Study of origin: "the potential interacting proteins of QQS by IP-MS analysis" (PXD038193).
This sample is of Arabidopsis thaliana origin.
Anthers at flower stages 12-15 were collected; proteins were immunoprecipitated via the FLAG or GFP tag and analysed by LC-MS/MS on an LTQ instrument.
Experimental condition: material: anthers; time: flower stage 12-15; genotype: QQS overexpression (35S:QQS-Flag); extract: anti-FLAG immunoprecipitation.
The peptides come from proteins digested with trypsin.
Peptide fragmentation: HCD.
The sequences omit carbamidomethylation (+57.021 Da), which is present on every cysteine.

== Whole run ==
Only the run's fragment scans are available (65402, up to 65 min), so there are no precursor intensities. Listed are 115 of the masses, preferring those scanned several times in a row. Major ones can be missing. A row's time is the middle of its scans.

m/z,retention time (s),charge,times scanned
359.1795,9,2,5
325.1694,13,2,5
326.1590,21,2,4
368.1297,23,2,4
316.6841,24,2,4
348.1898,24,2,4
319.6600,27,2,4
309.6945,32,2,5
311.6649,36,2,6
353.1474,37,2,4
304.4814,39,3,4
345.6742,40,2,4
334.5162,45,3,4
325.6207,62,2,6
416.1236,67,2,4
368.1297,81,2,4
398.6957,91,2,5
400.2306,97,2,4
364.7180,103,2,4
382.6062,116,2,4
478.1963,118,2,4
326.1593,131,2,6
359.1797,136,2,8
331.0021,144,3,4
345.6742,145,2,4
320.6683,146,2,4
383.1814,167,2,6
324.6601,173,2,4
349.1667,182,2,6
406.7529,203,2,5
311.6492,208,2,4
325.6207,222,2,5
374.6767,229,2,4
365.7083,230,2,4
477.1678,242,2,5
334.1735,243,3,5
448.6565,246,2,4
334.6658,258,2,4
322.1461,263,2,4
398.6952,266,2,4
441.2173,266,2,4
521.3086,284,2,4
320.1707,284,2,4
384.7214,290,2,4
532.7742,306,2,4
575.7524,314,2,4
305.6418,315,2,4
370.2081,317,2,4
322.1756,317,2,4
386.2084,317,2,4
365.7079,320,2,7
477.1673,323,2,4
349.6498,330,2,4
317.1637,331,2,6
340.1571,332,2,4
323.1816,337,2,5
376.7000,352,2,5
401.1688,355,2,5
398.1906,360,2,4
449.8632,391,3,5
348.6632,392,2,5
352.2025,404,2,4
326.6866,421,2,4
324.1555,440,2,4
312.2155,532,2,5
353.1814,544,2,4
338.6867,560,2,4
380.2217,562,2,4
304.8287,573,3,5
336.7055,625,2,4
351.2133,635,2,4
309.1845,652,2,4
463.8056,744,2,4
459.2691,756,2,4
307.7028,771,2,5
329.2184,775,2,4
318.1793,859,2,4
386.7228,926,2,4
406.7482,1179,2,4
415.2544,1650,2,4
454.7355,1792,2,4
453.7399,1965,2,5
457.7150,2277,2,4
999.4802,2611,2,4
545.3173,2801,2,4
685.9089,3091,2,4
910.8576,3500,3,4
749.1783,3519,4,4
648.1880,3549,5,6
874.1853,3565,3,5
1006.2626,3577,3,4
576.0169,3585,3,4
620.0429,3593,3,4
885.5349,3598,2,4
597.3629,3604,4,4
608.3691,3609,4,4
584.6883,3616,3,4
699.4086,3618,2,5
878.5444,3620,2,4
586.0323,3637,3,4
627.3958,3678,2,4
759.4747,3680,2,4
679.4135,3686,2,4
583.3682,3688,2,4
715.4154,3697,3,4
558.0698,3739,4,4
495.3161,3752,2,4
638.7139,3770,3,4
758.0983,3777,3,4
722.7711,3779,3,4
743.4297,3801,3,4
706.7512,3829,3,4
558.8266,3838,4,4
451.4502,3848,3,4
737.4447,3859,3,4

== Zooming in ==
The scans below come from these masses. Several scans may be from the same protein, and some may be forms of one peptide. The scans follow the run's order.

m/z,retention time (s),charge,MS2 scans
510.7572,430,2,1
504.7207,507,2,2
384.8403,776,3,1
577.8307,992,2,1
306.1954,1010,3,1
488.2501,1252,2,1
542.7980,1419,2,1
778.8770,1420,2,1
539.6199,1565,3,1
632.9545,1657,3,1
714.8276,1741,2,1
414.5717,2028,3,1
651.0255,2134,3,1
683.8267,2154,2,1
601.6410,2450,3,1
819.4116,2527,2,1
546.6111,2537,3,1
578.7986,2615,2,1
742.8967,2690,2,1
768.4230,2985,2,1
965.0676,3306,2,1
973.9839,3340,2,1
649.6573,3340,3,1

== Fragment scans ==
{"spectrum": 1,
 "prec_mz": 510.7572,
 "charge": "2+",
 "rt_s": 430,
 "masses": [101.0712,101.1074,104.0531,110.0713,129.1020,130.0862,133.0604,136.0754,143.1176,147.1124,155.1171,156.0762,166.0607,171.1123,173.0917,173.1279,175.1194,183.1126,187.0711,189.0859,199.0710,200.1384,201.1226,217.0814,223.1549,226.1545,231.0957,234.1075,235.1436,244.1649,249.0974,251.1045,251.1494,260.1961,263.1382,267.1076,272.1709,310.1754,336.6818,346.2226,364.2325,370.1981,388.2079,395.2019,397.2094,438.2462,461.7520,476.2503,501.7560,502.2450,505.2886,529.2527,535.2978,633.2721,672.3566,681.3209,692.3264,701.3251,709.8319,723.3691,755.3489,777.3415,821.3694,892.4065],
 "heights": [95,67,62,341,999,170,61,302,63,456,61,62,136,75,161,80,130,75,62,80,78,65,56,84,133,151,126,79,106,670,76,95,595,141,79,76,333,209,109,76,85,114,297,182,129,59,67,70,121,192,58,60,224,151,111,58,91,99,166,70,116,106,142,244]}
Possible identities: {"KAESETMPK": "very high"}
Peak annotations:
ion	m/z
y1	147.1124
y2	244.1649
y4	476.2503
y6	692.3264
y7	821.3694
y8	892.4065
b2	200.1384
b7	777.3415
y1-H2O	129.1020
y1-NH3	130.0862
y2-H2O	226.1545
b2-NH3	183.1126
a1	101.1074
parent-NH3^2	502.2450
M immonium	104.0531

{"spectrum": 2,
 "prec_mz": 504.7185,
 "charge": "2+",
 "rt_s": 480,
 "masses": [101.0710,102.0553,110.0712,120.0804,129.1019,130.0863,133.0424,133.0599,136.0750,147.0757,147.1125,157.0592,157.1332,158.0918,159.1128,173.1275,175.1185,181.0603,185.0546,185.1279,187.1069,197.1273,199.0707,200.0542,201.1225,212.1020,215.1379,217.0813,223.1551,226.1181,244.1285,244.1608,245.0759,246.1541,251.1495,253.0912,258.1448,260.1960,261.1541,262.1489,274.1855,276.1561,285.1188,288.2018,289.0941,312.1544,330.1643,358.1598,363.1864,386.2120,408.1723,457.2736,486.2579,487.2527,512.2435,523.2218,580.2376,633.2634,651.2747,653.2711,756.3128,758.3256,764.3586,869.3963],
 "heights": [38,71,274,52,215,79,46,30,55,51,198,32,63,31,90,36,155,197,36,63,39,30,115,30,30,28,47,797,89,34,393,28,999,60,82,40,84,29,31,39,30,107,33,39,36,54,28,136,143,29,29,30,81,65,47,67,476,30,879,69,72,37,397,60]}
Possible identities: {"DEIAGCSEK": "very high"}
Peak annotations:
ion	m/z
y1	147.1125
y2	276.1561
y3	363.1864
y4	523.2218
y5	580.2376
y6	651.2747
y7	764.3586
b2	245.0759
b3	358.1598
y1-H2O	129.1019
y1-NH3	130.0863
y2-H2O	258.1448
y6-H2O	633.2634
a2	217.0813
a3	330.1643
int. IA-CO	157.1332
int. IA	185.1279
int. AGC	289.0941
E immonium	102.0553
C(cam) immonium	133.0424

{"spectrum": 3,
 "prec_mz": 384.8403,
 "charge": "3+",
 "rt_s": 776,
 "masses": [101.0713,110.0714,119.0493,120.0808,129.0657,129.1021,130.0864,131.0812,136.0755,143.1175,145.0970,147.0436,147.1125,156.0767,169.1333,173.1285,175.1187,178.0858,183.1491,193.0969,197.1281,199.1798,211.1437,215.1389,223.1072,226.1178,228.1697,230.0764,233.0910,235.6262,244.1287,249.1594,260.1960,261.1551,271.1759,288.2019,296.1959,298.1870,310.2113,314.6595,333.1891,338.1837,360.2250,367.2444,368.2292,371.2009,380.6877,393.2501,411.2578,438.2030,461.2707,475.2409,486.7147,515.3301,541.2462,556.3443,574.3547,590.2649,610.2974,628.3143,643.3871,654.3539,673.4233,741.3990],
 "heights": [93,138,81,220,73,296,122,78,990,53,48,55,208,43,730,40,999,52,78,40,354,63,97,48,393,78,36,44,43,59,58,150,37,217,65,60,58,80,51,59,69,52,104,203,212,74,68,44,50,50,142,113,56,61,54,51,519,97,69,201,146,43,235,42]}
Possible identities: {"YNDGLDHYR": "very high"}
Peak annotations:
ion	m/z
y1	175.1187
y2	338.1837
y3	475.2409
y4	590.2649
y6^2	380.6877
y7^2	438.2030
y8-NH3^2	486.7147
H immonium	110.0714
Y immonium	136.0755

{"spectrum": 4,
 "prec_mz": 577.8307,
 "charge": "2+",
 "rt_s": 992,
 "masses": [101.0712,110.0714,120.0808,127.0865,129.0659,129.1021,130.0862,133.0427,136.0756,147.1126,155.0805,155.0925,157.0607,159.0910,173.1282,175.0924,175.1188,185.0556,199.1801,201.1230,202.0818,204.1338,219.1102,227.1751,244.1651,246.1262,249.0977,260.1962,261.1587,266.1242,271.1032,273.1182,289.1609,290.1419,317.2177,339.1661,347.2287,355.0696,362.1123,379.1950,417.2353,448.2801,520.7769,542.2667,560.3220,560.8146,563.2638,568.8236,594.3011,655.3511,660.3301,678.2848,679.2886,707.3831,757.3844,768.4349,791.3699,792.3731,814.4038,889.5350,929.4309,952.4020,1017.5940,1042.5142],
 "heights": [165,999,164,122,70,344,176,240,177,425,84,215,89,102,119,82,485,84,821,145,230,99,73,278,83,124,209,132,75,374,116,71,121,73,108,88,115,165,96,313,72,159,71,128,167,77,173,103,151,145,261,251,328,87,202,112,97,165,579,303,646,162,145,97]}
Possible identities: {"HQSQIITSLK": "very high"}
Peak annotations:
ion	m/z
y1	147.1126
y2	260.1962
y3	347.2287
y4	448.2801
y8	889.5350
y9	1017.5940
b2	266.1242
b5	594.3011
b6	707.3831
y1-H2O	129.1021
y1-NH3	130.0862
b2-NH3	249.0977
parent-H2O^2	568.8236
Q immonium	101.0712
H immonium	110.0714
Probably co-isolated: SNCIDCLDR (2+), giving y1 175.1188, b2 202.0818, b3 362.1123, y4 563.2638, y5 678.2848, y6 791.3699

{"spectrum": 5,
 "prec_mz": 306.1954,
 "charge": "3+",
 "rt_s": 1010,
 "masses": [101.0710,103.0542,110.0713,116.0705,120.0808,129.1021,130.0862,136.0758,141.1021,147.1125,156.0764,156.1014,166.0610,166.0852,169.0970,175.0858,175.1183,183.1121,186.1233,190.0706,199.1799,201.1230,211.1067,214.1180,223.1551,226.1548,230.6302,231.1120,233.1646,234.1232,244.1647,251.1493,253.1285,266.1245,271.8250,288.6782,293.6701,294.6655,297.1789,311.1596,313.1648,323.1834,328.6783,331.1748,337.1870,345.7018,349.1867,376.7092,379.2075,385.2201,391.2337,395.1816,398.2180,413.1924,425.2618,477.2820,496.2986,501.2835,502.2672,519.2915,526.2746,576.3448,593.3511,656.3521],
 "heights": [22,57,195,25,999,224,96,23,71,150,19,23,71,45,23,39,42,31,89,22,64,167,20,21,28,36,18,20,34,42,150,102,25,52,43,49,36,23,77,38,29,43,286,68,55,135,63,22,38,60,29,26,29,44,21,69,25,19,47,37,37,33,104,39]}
Possible identities: {"ILPPAHLR": "moderate"}
Peak annotations:
ion	m/z
y1	175.1183
y3	425.2618
y4	496.2986
y5	593.3511
y5^2	297.1789
y6^2	345.7018
a2	199.1799
H immonium	110.0713

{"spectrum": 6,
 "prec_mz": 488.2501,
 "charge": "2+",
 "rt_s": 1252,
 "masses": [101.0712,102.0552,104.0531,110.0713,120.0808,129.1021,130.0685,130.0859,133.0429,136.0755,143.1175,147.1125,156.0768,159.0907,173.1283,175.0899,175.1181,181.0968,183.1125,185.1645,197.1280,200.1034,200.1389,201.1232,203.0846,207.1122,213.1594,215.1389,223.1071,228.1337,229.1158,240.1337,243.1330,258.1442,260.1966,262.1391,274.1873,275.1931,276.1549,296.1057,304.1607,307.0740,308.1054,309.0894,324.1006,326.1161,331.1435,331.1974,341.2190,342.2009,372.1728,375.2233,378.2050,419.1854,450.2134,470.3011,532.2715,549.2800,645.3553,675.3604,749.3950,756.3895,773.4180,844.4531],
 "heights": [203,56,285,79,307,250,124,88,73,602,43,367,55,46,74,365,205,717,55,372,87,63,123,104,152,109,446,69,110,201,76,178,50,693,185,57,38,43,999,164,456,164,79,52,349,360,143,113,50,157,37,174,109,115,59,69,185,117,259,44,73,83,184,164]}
Possible identities: {"MAQLLDER": "very high"}
Peak annotations:
ion	m/z
y1	175.1181
y2	304.1607
y3	419.1854
y4	532.2715
y5	645.3553
y6	773.4180
y7	844.4531
b2	203.0846
b3	331.1435
y6-NH3	756.3895
y6-H2O^2	378.2050
a2	175.0899
int. LLD	342.2009
Q immonium	101.0712
E immonium	102.0552
M immonium	104.0531

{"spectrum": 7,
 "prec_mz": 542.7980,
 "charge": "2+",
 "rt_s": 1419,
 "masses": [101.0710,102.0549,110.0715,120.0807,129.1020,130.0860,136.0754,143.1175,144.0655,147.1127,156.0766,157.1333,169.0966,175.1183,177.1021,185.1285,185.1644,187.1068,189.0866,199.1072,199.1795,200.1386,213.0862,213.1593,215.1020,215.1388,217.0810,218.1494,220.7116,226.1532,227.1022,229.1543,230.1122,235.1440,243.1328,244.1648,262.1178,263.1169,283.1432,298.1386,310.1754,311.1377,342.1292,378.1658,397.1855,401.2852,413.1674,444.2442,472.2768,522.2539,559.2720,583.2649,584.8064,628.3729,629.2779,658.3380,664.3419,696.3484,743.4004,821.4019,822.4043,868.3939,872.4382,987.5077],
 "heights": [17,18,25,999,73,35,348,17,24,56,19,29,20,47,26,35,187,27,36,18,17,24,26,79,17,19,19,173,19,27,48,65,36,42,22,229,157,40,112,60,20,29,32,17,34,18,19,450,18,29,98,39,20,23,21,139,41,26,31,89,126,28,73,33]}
Possible identities: {"VLEDGVLDPK": "very high"}
Peak annotations:
ion	m/z
y1	147.1127
y2	244.1648
y4	472.2768
y6	628.3729
y7	743.4004
y8	872.4382
b2	213.1593
y1-H2O	129.1020
y1-NH3	130.0860
y2-H2O	226.1532
a2	185.1644
E immonium	102.0549
Probably co-isolated: GGFYVDPEAK (2+), giving y2 218.1494, b3 262.1178, y4 444.2442, y5 559.2720, y6 658.3380, y7 821.4019

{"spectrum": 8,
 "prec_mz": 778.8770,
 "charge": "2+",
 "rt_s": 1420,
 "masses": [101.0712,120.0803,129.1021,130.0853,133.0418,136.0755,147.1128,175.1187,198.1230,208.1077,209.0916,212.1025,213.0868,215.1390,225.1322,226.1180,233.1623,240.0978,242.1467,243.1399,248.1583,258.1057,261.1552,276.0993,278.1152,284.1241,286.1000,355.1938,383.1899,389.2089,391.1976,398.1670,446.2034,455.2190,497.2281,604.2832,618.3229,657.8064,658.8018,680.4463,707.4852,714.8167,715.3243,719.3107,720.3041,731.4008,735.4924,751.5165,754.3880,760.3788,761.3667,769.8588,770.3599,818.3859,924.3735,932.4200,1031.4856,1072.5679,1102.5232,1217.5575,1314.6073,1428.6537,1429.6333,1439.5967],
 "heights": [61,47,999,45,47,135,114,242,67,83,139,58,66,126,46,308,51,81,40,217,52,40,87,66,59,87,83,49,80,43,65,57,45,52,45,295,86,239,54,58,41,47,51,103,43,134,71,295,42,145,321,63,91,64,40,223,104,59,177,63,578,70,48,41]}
Possible identities: {"KNPDAVNVDGWADR": "very high"}
Peak annotations:
ion	m/z
y1	175.1187
y5	604.2832
y6	719.3107
y7	818.3859
y8	932.4200
y9	1031.4856
y10	1102.5232
y11	1217.5575
y12	1314.6073
y12^2	657.8064
y13	1428.6537
y13^2	714.8167
b4	455.2190
b2-H2O	225.1322
b2-NH3	226.1180
b10-NH3^2	497.2281
parent-H2O^2	769.8588
parent-NH3^2	770.3599
int. PDA	284.1241
int. PDAV	383.1899
int. NPDA	398.1670
y13^2 iso1	715.3243

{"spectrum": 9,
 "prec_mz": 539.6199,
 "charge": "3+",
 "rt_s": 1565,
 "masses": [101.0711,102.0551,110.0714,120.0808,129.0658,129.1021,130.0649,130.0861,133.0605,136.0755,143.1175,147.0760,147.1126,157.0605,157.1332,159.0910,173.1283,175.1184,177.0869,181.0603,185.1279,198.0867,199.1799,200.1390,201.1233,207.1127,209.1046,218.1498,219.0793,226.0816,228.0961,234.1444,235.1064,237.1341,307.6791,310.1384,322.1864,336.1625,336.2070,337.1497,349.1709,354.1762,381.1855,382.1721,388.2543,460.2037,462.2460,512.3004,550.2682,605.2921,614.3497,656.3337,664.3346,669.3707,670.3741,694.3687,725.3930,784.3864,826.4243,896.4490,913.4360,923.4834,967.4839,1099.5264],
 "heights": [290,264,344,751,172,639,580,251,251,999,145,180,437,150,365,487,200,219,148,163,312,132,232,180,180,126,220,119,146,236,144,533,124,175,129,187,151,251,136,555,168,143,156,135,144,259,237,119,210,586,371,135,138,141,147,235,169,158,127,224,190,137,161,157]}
Possible identities: {"LLMHAQPPDPELQK": "high"}
Peak annotations:
ion	m/z
y1	147.1126
y3	388.2543
y5	614.3497
y5^2	307.6791
y7	826.4243
y8	923.4834
y8^2	462.2460
b6	694.3687
y1-H2O	129.1021
y1-NH3	130.0861
a2	199.1799
Q immonium	101.0711
E immonium	102.0551
H immonium	110.0714

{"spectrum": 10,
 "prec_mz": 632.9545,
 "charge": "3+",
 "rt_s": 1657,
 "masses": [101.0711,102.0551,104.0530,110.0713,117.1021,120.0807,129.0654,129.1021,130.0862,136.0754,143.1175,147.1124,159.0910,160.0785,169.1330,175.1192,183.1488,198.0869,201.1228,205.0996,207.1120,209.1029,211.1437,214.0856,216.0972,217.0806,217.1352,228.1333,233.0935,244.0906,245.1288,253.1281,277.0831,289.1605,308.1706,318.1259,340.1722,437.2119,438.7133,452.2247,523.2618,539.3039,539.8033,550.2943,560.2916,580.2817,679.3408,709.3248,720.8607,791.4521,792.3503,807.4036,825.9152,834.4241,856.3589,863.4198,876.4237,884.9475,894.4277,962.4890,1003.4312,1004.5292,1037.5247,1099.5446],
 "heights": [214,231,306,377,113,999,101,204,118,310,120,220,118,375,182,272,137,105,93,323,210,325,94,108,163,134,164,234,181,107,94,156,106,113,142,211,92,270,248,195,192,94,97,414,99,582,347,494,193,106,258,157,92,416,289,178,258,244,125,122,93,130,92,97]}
Possible identities: {"HAVELEQSFM[Oxidation]EGAYNR": "very high"}
Peak annotations:
ion	m/z
y1	175.1192
y2	289.1605
y3	452.2247
y4	523.2618
y5	580.2817
y6	709.3248
y7	856.3589
y8	1003.4312
b2	209.1029
b3	308.1706
b4	437.2119
b5	550.2943
b6	679.3408
b6^2	340.1722
b7	807.4036
b8	894.4277
b8-H2O	876.4237
b8-H2O^2	438.7133
int. GA	129.0654
int. QS-H2O	198.0869
int. QS	216.0972
int. M[Oxidation]E	277.0831
Q immonium	101.0711
E immonium	102.0551
M immonium	104.0530
H immonium	110.0713
F immonium	120.0807
Y immonium	136.0754

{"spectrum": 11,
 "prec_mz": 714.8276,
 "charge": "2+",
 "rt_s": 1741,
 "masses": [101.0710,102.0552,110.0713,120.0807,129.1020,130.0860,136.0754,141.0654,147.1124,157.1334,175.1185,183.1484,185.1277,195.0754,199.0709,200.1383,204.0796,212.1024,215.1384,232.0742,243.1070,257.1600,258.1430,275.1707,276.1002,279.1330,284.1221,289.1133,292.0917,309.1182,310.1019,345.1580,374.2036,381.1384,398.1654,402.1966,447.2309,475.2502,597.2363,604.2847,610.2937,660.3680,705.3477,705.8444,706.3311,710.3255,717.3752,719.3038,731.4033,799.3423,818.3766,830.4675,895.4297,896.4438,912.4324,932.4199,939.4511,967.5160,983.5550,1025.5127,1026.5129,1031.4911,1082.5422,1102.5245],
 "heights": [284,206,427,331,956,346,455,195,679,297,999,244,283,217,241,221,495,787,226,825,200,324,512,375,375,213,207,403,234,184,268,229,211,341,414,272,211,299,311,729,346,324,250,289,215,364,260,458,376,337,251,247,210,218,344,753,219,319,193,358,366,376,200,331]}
Against scan 8, this peptide measures about 128.10 Da lighter. Shared peaks include that scan's y1, y5, y6, y7, y8, y9 and y10.
Possible identities: {"NPDAVNVDGWADR": "very high"}
Peak annotations:
ion	m/z
y1	175.1185
y5	604.2847
y6	719.3038
y7	818.3766
y8	932.4199
y9	1031.4911
y10	1102.5245
b2	212.1024
b4	398.1654
b2-NH3	195.0754
b3-H2O	309.1182
b3-NH3	310.1019
b4-NH3	381.1384
int. PDA	284.1221
Probably co-isolated: CAIDHILEAEQK (2+), giving y1 147.1124, b2 232.0742, y2 275.1707, b3 345.1580, y4 475.2502, b6 710.3255, y6 717.3752, y8 967.5160, y9 1082.5422

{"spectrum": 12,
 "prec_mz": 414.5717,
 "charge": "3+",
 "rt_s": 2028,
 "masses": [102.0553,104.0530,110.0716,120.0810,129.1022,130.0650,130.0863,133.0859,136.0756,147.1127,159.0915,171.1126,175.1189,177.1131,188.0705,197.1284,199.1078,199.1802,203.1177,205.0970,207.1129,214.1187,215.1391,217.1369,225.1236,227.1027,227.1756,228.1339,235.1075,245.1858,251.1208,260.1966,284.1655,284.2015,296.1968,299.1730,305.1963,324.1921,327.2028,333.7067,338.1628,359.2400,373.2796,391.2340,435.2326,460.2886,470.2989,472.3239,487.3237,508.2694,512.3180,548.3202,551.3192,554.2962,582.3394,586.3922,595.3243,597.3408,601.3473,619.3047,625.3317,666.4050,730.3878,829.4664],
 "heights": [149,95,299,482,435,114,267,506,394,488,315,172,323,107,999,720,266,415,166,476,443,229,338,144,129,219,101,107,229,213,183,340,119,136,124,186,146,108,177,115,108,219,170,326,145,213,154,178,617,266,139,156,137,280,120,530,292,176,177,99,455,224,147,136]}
Possible identities: {"ILGEYGHLLAR": "very high"}
Peak annotations:
ion	m/z
y1	175.1189
y3	359.2400
y4	472.3239
y5^2	305.1963
y6	666.4050
y6^2	333.7067
y7	829.4664
y9^2	508.2694
b2	227.1756
a2	199.1802
E immonium	102.0553
H immonium	110.0716
Y immonium	136.0756

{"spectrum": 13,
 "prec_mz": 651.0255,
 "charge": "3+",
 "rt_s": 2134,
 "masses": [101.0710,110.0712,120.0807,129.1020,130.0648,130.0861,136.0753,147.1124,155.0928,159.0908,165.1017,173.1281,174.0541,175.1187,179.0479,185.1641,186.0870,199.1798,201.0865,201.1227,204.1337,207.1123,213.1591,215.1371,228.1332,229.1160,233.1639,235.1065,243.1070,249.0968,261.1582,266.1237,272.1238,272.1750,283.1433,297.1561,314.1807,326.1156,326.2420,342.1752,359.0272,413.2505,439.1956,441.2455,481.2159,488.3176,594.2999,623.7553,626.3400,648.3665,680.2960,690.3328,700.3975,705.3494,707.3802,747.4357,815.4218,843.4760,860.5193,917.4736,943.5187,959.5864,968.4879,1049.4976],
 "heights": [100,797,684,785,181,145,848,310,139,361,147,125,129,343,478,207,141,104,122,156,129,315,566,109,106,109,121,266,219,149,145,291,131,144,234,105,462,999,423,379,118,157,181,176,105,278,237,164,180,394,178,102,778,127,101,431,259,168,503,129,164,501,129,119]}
Relative to scan 4, this peptide measures about 796.41 Da heavier. Recurring here: that scan's b2, b5 and b6. Moved by the same mass: that scan's y1 to 943.5187 (y8 here).
Possible identities: {"HQSQIITSLKDPDISIR": "very high"}
Peak annotations:
ion	m/z
y1	175.1187
y4	488.3176
y6	700.3975
y7	815.4218
y8	943.5187
y15^2	843.4760
b2	266.1237
b4	481.2159
b5	594.2999
b6	707.3802
b11^2	626.3400
b2-NH3	249.0968
Q immonium	101.0710
H immonium	110.0712

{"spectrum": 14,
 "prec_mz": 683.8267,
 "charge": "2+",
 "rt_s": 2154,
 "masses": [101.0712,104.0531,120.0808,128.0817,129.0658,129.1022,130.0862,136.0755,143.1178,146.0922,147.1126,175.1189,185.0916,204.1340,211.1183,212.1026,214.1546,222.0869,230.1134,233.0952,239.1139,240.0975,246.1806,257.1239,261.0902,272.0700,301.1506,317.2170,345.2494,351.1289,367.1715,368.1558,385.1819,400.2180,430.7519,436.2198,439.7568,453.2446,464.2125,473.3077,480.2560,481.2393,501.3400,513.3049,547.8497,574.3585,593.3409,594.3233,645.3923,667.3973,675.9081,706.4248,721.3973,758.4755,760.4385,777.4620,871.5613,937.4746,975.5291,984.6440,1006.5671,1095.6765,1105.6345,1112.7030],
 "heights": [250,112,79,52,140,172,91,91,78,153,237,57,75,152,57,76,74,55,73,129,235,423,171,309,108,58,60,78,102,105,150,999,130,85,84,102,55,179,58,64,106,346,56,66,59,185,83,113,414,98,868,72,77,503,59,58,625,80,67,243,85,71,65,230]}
Possible identities: {"EMMSQCVALLGK": "high"}
Peak annotations:
ion	m/z
y1	147.1126
y2	204.1340
y3	317.2170
y5	501.3400
y7	760.4385
y9	975.5291
b2	261.0902
y1-H2O	129.1022
y1-NH3	130.0862
a2	233.0952
Q immonium	101.0712
M immonium	104.0531

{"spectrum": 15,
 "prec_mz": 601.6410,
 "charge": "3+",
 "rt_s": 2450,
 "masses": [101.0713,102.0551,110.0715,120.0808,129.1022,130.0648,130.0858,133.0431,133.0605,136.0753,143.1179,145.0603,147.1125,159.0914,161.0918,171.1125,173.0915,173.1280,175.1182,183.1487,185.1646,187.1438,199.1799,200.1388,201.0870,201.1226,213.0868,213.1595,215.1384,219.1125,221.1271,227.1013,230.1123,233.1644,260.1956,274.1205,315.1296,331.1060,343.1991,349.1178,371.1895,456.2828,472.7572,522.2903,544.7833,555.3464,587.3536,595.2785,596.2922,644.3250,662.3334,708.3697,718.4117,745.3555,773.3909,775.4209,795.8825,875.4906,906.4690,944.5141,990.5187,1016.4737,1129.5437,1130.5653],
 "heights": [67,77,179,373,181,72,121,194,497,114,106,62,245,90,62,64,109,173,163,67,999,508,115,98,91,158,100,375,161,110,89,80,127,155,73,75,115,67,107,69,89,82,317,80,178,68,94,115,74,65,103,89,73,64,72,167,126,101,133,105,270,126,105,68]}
Possible identities: {"IVTSCLLNENHDFLK": "very high"}
Peak annotations:
ion	m/z
y1	147.1125
y2	260.1956
y4	522.2903
y6	773.3909
y8	1016.4737
y12^2	745.3555
y13^2	795.8825
b2	213.1595
y1-H2O	129.1022
y1-NH3	130.0858
a2	185.1646
int. TSC-H2O	331.1060
int. TSC	349.1178
E immonium	102.0551
H immonium	110.0715
F immonium	120.0808
C(cam) immonium	133.0431

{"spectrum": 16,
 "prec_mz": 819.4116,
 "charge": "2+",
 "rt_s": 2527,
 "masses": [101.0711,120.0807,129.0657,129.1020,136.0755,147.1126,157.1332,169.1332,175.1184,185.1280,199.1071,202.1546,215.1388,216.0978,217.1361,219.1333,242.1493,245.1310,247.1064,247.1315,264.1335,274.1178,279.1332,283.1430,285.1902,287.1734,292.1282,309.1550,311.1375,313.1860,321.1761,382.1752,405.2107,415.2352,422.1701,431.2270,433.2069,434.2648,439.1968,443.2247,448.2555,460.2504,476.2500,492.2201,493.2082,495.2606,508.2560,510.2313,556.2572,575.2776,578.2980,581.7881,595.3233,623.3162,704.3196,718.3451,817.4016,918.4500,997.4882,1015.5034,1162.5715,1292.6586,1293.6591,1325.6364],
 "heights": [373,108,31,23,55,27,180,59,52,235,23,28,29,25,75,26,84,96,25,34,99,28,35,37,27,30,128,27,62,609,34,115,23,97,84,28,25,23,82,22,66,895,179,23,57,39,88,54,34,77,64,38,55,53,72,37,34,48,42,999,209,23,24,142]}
Possible identities: {"ALQYFPTIEDPSTR": "very high"}
Peak annotations:
ion	m/z
y1	175.1184
y4	460.2504
y5	575.2776
y6	704.3196
y7	817.4016
y8	918.4500
y9	1015.5034
y9^2	508.2560
y10	1162.5715
y10^2	581.7881
y11	1325.6364
b2	185.1280
b3	313.1860
b4	476.2500
b5	623.3162
y4-NH3	443.2247
y9-H2O	997.4882
y12-H2O^2	718.3451
a2	157.1332
a3	285.1902
a4	448.2555
a5	595.3233
int. PT	199.1071
int. TI	215.1388
int. LQ	242.1493
int. QY-CO	264.1335
int. YF-CO	283.1430
int. QY	292.1282
int. YF	311.1375
int. LQY	405.2107
int. QYF	439.1968
int. PTIED	556.2572
Q immonium	101.0711
F immonium	120.0807
Y immonium	136.0755

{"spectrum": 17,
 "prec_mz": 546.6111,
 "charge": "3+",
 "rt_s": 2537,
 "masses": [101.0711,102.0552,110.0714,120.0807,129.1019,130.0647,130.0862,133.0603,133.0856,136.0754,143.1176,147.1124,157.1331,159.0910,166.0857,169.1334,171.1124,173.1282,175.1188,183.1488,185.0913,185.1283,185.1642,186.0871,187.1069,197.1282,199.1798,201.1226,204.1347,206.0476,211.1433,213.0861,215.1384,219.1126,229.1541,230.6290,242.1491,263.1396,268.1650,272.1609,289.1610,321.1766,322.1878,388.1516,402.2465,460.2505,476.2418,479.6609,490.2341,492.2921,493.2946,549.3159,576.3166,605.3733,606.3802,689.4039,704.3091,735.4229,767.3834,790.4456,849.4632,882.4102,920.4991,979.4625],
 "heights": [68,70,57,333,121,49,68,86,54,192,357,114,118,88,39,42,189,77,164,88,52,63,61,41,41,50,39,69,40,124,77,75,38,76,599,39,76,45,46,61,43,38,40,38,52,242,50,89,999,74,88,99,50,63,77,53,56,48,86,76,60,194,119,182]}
Same neutral mass as scan 16, at another charge and at about the same time. The peaks in common include scan 16's b2, y1 and y4.
Possible identities: {"ALQYFPTIEDPSTR": "high"}
Peak annotations:
ion	m/z
y1	175.1188
y4	460.2505
y4^2	230.6290
b2	185.1283
a2	157.1331
Q immonium	101.0711
E immonium	102.0552
F immonium	120.0807
Y immonium	136.0754

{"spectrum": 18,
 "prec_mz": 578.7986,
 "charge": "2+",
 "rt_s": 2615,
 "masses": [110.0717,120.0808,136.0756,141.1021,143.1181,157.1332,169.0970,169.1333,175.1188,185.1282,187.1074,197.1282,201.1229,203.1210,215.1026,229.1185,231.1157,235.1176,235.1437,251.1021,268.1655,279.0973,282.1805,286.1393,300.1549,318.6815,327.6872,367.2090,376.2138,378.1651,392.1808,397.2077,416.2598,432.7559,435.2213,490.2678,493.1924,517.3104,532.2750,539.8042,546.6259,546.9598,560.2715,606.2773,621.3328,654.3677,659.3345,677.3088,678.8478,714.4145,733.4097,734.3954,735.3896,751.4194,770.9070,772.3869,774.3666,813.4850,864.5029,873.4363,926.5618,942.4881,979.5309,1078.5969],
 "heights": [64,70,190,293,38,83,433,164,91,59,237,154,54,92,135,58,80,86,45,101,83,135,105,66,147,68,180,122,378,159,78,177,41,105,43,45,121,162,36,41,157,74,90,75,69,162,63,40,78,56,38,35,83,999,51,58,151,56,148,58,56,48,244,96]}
Possible identities: {"DVAVLDFSYK": "high"}
Peak annotations:
ion	m/z
y3	397.2077
y6	772.3869
y8	942.4881
b2	215.1026
b3	286.1393
a2	187.1074
F immonium	120.0808
Y immonium	136.0756
Probably co-isolated: VPALDYVDIPHTQIR (3+), giving y1 175.1188, b2 197.1282, b3 268.1655, y3 416.2598, y4 517.3104, y5 654.3677, b6 659.3345, y6 751.4194, y7 864.5029, b8 873.4363, y8 979.5309, y9 1078.5969

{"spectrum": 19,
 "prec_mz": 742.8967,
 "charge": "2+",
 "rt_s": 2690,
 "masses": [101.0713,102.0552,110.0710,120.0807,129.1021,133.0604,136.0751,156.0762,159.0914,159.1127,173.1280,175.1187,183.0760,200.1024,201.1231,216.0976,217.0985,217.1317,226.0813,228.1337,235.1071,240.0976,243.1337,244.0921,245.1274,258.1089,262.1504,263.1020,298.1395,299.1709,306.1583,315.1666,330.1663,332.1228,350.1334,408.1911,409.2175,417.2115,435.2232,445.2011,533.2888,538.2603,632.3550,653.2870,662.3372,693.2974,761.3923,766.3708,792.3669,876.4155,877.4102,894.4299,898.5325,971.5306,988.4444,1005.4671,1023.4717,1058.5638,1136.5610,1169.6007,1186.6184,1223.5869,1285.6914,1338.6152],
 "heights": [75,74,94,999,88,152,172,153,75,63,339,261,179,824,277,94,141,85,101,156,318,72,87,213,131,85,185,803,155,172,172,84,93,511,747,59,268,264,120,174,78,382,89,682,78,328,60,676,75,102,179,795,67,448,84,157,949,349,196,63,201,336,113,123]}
Possible identities: {"AQVQSPLEVMNIR": "very high"}
Peak annotations:
ion	m/z
y1	175.1187
y4	533.2888
y5	632.3550
y6	761.3923
y8	971.5306
y9	1058.5638
y10	1186.6184
y11	1285.6914
b2	200.1024
b3	299.1709
y10-NH3	1169.6007
b2-NH3	183.0760
b4-H2O	409.2175
Q immonium	101.0713
E immonium	102.0552

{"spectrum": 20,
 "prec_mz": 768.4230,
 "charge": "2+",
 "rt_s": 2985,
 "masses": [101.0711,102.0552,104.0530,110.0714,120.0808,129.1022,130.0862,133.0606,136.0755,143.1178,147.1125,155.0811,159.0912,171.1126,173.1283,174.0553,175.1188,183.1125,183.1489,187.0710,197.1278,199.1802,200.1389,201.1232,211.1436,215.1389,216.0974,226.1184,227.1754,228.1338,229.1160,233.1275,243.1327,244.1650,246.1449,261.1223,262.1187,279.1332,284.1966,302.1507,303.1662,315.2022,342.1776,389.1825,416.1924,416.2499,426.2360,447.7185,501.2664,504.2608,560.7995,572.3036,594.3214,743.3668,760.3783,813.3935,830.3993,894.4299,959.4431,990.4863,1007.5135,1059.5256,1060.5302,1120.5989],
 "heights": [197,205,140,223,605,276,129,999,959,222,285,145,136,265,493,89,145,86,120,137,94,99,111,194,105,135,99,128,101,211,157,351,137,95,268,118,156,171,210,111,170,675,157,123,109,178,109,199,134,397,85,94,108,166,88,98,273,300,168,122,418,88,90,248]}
Possible identities: {"IPQSPQENLILGLN": "very high"}
Peak annotations:
ion	m/z
y1	133.0606
y2	246.1449
y3	303.1662
y4	416.2499
b2	211.1436
b4	426.2360
b8	894.4299
b9	1007.5135
b10	1120.5989
y2-H2O	228.1338
y2-NH3	229.1160
b9-NH3	990.4863
a2	183.1489
int. ILG	284.1966
Q immonium	101.0711
E immonium	102.0552

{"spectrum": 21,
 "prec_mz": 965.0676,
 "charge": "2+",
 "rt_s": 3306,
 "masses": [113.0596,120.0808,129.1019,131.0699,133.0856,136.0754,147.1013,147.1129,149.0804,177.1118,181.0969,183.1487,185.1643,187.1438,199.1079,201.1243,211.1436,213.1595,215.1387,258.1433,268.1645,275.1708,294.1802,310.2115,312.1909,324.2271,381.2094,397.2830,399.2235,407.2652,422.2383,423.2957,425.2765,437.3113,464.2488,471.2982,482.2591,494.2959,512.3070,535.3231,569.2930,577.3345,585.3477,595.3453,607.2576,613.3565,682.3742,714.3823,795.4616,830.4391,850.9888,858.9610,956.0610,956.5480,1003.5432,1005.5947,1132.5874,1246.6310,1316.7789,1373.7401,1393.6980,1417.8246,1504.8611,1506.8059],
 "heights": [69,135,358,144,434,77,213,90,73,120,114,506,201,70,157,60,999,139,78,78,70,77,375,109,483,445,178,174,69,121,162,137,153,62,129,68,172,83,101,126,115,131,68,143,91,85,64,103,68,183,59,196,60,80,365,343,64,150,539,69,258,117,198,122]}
Possible identities: {"LPTISTPTIPILLSTYAK": "very high"}
Peak annotations:
ion	m/z
y1	147.1129
y3	381.2094
y4	482.2591
y5	569.2930
y6	682.3742
y7	795.4616
y9	1005.5947
y12	1316.7789
y13	1417.8246
y14	1504.8611
b2	211.1436
b3	312.1909
b4	425.2765
b5	512.3070
b6	613.3565
y1-H2O	129.1019
y2-NH3	201.1243
y4-H2O	464.2488
y16-H2O^2	850.9888
b3-H2O	294.1802
b4-H2O	407.2652
b5-H2O	494.2959
b6-H2O	595.3453
a2	183.1487
a4	397.2830
parent-H2O^2	956.0610
parent-NH3^2	956.5480
int. PT-H2O	181.0969
int. TI-CO	187.1438
int. PT	199.1079
int. TI	215.1387
int. IPI	324.2271
int. PTIS	399.2235
int. IPIL	437.3113
Y immonium	136.0754

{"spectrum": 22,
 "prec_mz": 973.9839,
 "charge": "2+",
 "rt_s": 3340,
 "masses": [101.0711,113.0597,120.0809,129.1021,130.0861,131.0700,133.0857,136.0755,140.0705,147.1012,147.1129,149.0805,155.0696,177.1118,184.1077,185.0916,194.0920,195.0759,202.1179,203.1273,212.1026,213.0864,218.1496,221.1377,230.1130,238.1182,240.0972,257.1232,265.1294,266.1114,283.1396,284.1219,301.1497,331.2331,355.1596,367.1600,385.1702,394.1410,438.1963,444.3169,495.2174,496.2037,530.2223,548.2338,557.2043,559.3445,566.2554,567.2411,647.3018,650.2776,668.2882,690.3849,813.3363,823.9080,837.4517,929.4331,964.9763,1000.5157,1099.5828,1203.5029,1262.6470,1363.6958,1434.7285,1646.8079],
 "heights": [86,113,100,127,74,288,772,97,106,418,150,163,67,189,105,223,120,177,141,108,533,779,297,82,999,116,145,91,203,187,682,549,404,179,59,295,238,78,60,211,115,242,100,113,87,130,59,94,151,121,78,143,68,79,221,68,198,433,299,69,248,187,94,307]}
Possible identities: {"QTAPDATYVYFMDLLAK": "very high"}
Peak annotations:
ion	m/z
y1	147.1129
y2	218.1496
y3	331.2331
y4	444.3169
y5	559.3445
y6	690.3849
y7	837.4517
y8	1000.5157
y9	1099.5828
y10	1262.6470
y11	1363.6958
y12	1434.7285
y14	1646.8079
y14^2	823.9080
b2	230.1130
b3	301.1497
y1-H2O	129.1021
y1-NH3	130.0861
b2-H2O	212.1026
b2-NH3	213.0864
b3-H2O	283.1396
b3-NH3	284.1219
b5-H2O	495.2174
b5-NH3	496.2037
b6-H2O	566.2554
b6-NH3	567.2411
b7-NH3	668.2882
b9-H2O	929.4331
a1	101.0711
a2	202.1179
parent-H2O^2	964.9763
int. APDA	355.1596
int. TAPD	385.1702
int. FMD	394.1410
int. PDATY	548.2338
int. YFMD	557.2043
int. PDATYV	647.3018
F immonium	120.0809
Y immonium	136.0755

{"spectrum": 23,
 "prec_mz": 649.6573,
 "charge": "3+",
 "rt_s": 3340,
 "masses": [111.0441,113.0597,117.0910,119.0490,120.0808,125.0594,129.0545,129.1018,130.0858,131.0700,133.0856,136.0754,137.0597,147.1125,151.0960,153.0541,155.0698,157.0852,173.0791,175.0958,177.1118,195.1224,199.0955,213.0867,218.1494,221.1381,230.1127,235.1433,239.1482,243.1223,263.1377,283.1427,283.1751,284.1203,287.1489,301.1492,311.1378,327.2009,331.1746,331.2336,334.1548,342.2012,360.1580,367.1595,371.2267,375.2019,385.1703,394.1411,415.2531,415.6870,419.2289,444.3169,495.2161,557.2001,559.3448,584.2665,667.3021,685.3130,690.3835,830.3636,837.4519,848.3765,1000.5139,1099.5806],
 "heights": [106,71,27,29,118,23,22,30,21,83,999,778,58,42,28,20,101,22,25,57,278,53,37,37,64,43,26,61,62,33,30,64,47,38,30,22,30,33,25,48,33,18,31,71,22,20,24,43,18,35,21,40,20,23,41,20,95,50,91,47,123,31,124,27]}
Same neutral mass as scan 22, at another charge and at about the same time. Recurring here: scan 22's y2, y3, y4, y5, y6, y7, y8 and y9.
Possible identities: {"QTAPDATYVYFMDLLAK": "very high"}
Peak annotations:
ion	m/z
y1	147.1125
y2	218.1494
y3	331.2336
y4	444.3169
y5	559.3448
y6	690.3835
y7	837.4519
y7^2	419.2289
y8	1000.5139
y9	1099.5806
b2	230.1127
b3	301.1492
b6	584.2665
b7	685.3130
b8	848.3765
y1-H2O	129.1018
y1-NH3	130.0858
b2-NH3	213.0867
b3-H2O	283.1427
b3-NH3	284.1203
b5-H2O	495.2161
b7-H2O	667.3021
b8-H2O	830.3636
int. YV-CO	235.1433
int. YV	263.1377
int. YF	311.1378
int. DLL	342.2012
int. MDL	360.1580
int. TAPD	385.1703
int. FMD	394.1411
F immonium	120.0808
Y immonium	136.0754

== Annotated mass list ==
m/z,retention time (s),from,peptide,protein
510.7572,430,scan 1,KAESETMPK,APS2
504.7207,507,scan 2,DEIAGCSEK,RPN12A (or a close relative)
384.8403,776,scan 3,YNDGLDHYR,APS2
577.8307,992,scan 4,HQSQIITSLK,ALPHA-ADR (or a close relative)
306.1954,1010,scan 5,ILPPAHLR (uncertain),"ALPHA-ADR (or a close relative), if the peptide is right"
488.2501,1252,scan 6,MAQLLDER,ALPHA-ADR (or a close relative)
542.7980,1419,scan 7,VLEDGVLDPK,APS2
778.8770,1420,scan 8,KNPDAVNVDGWADR,ALPHA-ADR (or a close relative)
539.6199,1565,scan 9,LLMHAQPPDPELQK,ALPHA-ADR (or a close relative)
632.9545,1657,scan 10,HAVELEQSFM[Oxidation]EGAYNR,RPN12A (or a close relative)
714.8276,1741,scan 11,NPDAVNVDGWADR,ALPHA-ADR (or a close relative)
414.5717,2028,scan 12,ILGEYGHLLAR,ALPHA-ADR (or a close relative)
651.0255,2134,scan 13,HQSQIITSLKDPDISIR,ALPHA-ADR (or a close relative)
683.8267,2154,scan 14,EMMSQCVALLGK,ALPHA-ADR (or a close relative)
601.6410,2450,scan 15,IVTSCLLNENHDFLK,ALPHA-ADR (or a close relative)
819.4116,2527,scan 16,ALQYFPTIEDPSTR,ALPHA-ADR (or a close relative)
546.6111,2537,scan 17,ALQYFPTIEDPSTR,ALPHA-ADR (or a close relative)
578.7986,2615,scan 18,DVAVLDFSYK,ALPHA-ADR (or a close relative)
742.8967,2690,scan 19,AQVQSPLEVMNIR,ALPHA-ADR (or a close relative)
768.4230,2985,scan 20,IPQSPQENLILGLN,RPN12A
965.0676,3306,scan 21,LPTISTPTIPILLSTYAK,ALPHA-ADR
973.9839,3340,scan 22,QTAPDATYVYFMDLLAK,RPN12A
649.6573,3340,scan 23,QTAPDATYVYFMDLLAK,RPN12A

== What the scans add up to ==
- Scans 1, 3 and 7: 3 peptides of ATP sulfurylase 2 (APS2, Q43870). These scans cover residues 86-94, 231-239 and 317-326 of its 476 residues.
- Scans 2, 10, 20, 22 and 23: 4 peptides of 26S proteasome non-ATPase regulatory subunit 8 homolog A (RPN12A, Q9SGW3). These scans cover residues 99-112, 144-159, 165-181 and 185-193 of its 267 residues. 2 of the peptides could also come from a close relative.
- Scans 4, 6, 8, 9, 11, 12, 13, 14, 15, 16, 17, 18, 19 and 21: 13 peptides of AP-2 complex subunit alpha-1 (ALPHA-ADR, Q8LPL6). These scans cover residues 90-104, 172-193, 257-270, 315-326, 359-375, 492-502, 519-550, 812-824 and 828-837 of its 1012 residues. 12 of the peptides could also come from a close relative. Scan 5 may belong here too.